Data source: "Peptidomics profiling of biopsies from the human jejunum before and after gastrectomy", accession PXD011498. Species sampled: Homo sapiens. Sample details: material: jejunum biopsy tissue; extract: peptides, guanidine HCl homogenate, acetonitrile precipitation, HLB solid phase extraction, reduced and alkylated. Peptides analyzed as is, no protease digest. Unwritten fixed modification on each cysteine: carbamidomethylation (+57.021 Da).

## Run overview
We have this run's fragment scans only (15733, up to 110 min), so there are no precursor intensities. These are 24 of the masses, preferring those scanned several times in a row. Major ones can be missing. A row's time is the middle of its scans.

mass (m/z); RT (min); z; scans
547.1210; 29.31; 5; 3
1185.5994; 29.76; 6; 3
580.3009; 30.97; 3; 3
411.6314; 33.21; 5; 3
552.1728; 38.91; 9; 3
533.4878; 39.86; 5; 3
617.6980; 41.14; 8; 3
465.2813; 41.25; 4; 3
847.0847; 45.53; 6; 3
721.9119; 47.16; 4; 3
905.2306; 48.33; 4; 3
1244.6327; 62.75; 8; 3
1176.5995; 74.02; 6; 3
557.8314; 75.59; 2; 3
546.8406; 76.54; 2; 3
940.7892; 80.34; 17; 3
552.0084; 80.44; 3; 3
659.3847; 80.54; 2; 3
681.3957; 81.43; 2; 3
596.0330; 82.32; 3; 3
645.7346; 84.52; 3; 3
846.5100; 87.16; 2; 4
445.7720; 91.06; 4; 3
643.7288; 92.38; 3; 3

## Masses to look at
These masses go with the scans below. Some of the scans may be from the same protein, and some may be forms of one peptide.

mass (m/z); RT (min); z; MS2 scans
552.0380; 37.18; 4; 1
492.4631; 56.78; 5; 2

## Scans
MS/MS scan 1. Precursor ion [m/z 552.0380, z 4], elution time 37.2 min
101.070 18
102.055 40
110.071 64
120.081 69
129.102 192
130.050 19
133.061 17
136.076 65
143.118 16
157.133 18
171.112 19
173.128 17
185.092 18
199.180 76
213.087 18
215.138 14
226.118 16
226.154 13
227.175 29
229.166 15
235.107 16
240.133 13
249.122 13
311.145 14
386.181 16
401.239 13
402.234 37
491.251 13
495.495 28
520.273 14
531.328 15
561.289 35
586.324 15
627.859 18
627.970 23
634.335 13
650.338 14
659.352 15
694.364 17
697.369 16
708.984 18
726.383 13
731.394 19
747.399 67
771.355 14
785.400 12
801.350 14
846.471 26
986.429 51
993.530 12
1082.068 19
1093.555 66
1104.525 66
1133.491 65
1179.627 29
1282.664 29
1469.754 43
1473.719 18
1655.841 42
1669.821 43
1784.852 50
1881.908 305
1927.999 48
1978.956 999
Marked peaks: y4 at 531.328, y6 at 747.399, y7 at 846.471, y8 at 993.530, y13 at 1469.754, y15 at 1669.821, y16 at 1784.852, y17 at 1881.908, y17^3 at 627.970, y18 at 1978.956, y18^4 at 495.495, b2 at 227.175, y1-H2O at 130.050, y13-H2O^2 at 726.383, a2 at 199.180, internal-PD-CO at 185.092, internal-PD at 213.087, immonium Q at 101.070, immonium E at 102.055, immonium H at 110.071, immonium F at 120.081
Leading candidate: LLPPDAEGPHGQFVSEKRVE - very likely

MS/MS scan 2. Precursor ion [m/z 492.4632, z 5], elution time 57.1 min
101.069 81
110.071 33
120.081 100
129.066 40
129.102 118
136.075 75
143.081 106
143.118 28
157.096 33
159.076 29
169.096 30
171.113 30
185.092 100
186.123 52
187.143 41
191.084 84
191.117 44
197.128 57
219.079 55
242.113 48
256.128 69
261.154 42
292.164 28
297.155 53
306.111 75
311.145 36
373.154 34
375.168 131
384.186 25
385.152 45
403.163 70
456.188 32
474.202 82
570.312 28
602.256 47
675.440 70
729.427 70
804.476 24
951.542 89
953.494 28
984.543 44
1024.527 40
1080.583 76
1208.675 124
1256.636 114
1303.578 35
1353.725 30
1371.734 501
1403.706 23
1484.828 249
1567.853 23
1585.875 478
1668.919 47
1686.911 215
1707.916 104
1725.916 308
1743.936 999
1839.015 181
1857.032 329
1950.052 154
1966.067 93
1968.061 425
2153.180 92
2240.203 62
Marked peaks: y5 at 675.440, y6 at 804.476, y7 at 951.542, y8 at 1080.583, y9 at 1208.675, y10 at 1371.734, y11 at 1484.828, y12 at 1585.875, y13 at 1686.911, y14 at 1743.936, y15 at 1857.032, y18 at 2153.180, y19 at 2240.203, b2 at 219.079, b3 at 306.111, b4 at 403.163, b5 at 474.202, b6 at 602.256, y10-H2O at 1353.725, y12-H2O at 1567.853, y13-H2O at 1668.919, y14-H2O at 1725.916, y15-H2O at 1839.015, y16-NH3 at 1968.061, y16-NH3^2 at 984.543, b4-H2O at 385.152, b5-H2O at 456.188, a2 at 191.084, a4 at 375.168, internal-LG-CO at 143.118, internal-SP-CO at 157.096, internal-GT at 159.076, internal-PA at 169.096, internal-LG at 171.113, internal-SP at 185.092, internal-SPA at 256.128, internal-YK at 292.164, internal-PAQ at 297.155, internal-SPAQ at 384.186, immonium F at 120.081, immonium Y at 136.075
Leading candidate: SMSPAQLGTTIYKEFEKRKML - near certain

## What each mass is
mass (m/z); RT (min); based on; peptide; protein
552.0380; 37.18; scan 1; LLPPDAEGPHGQFVSEKRVE; CBR1
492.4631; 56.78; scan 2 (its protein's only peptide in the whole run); SMSPAQLGTTIYKEFEKRKML; SUCLG1 (rests on one peptide)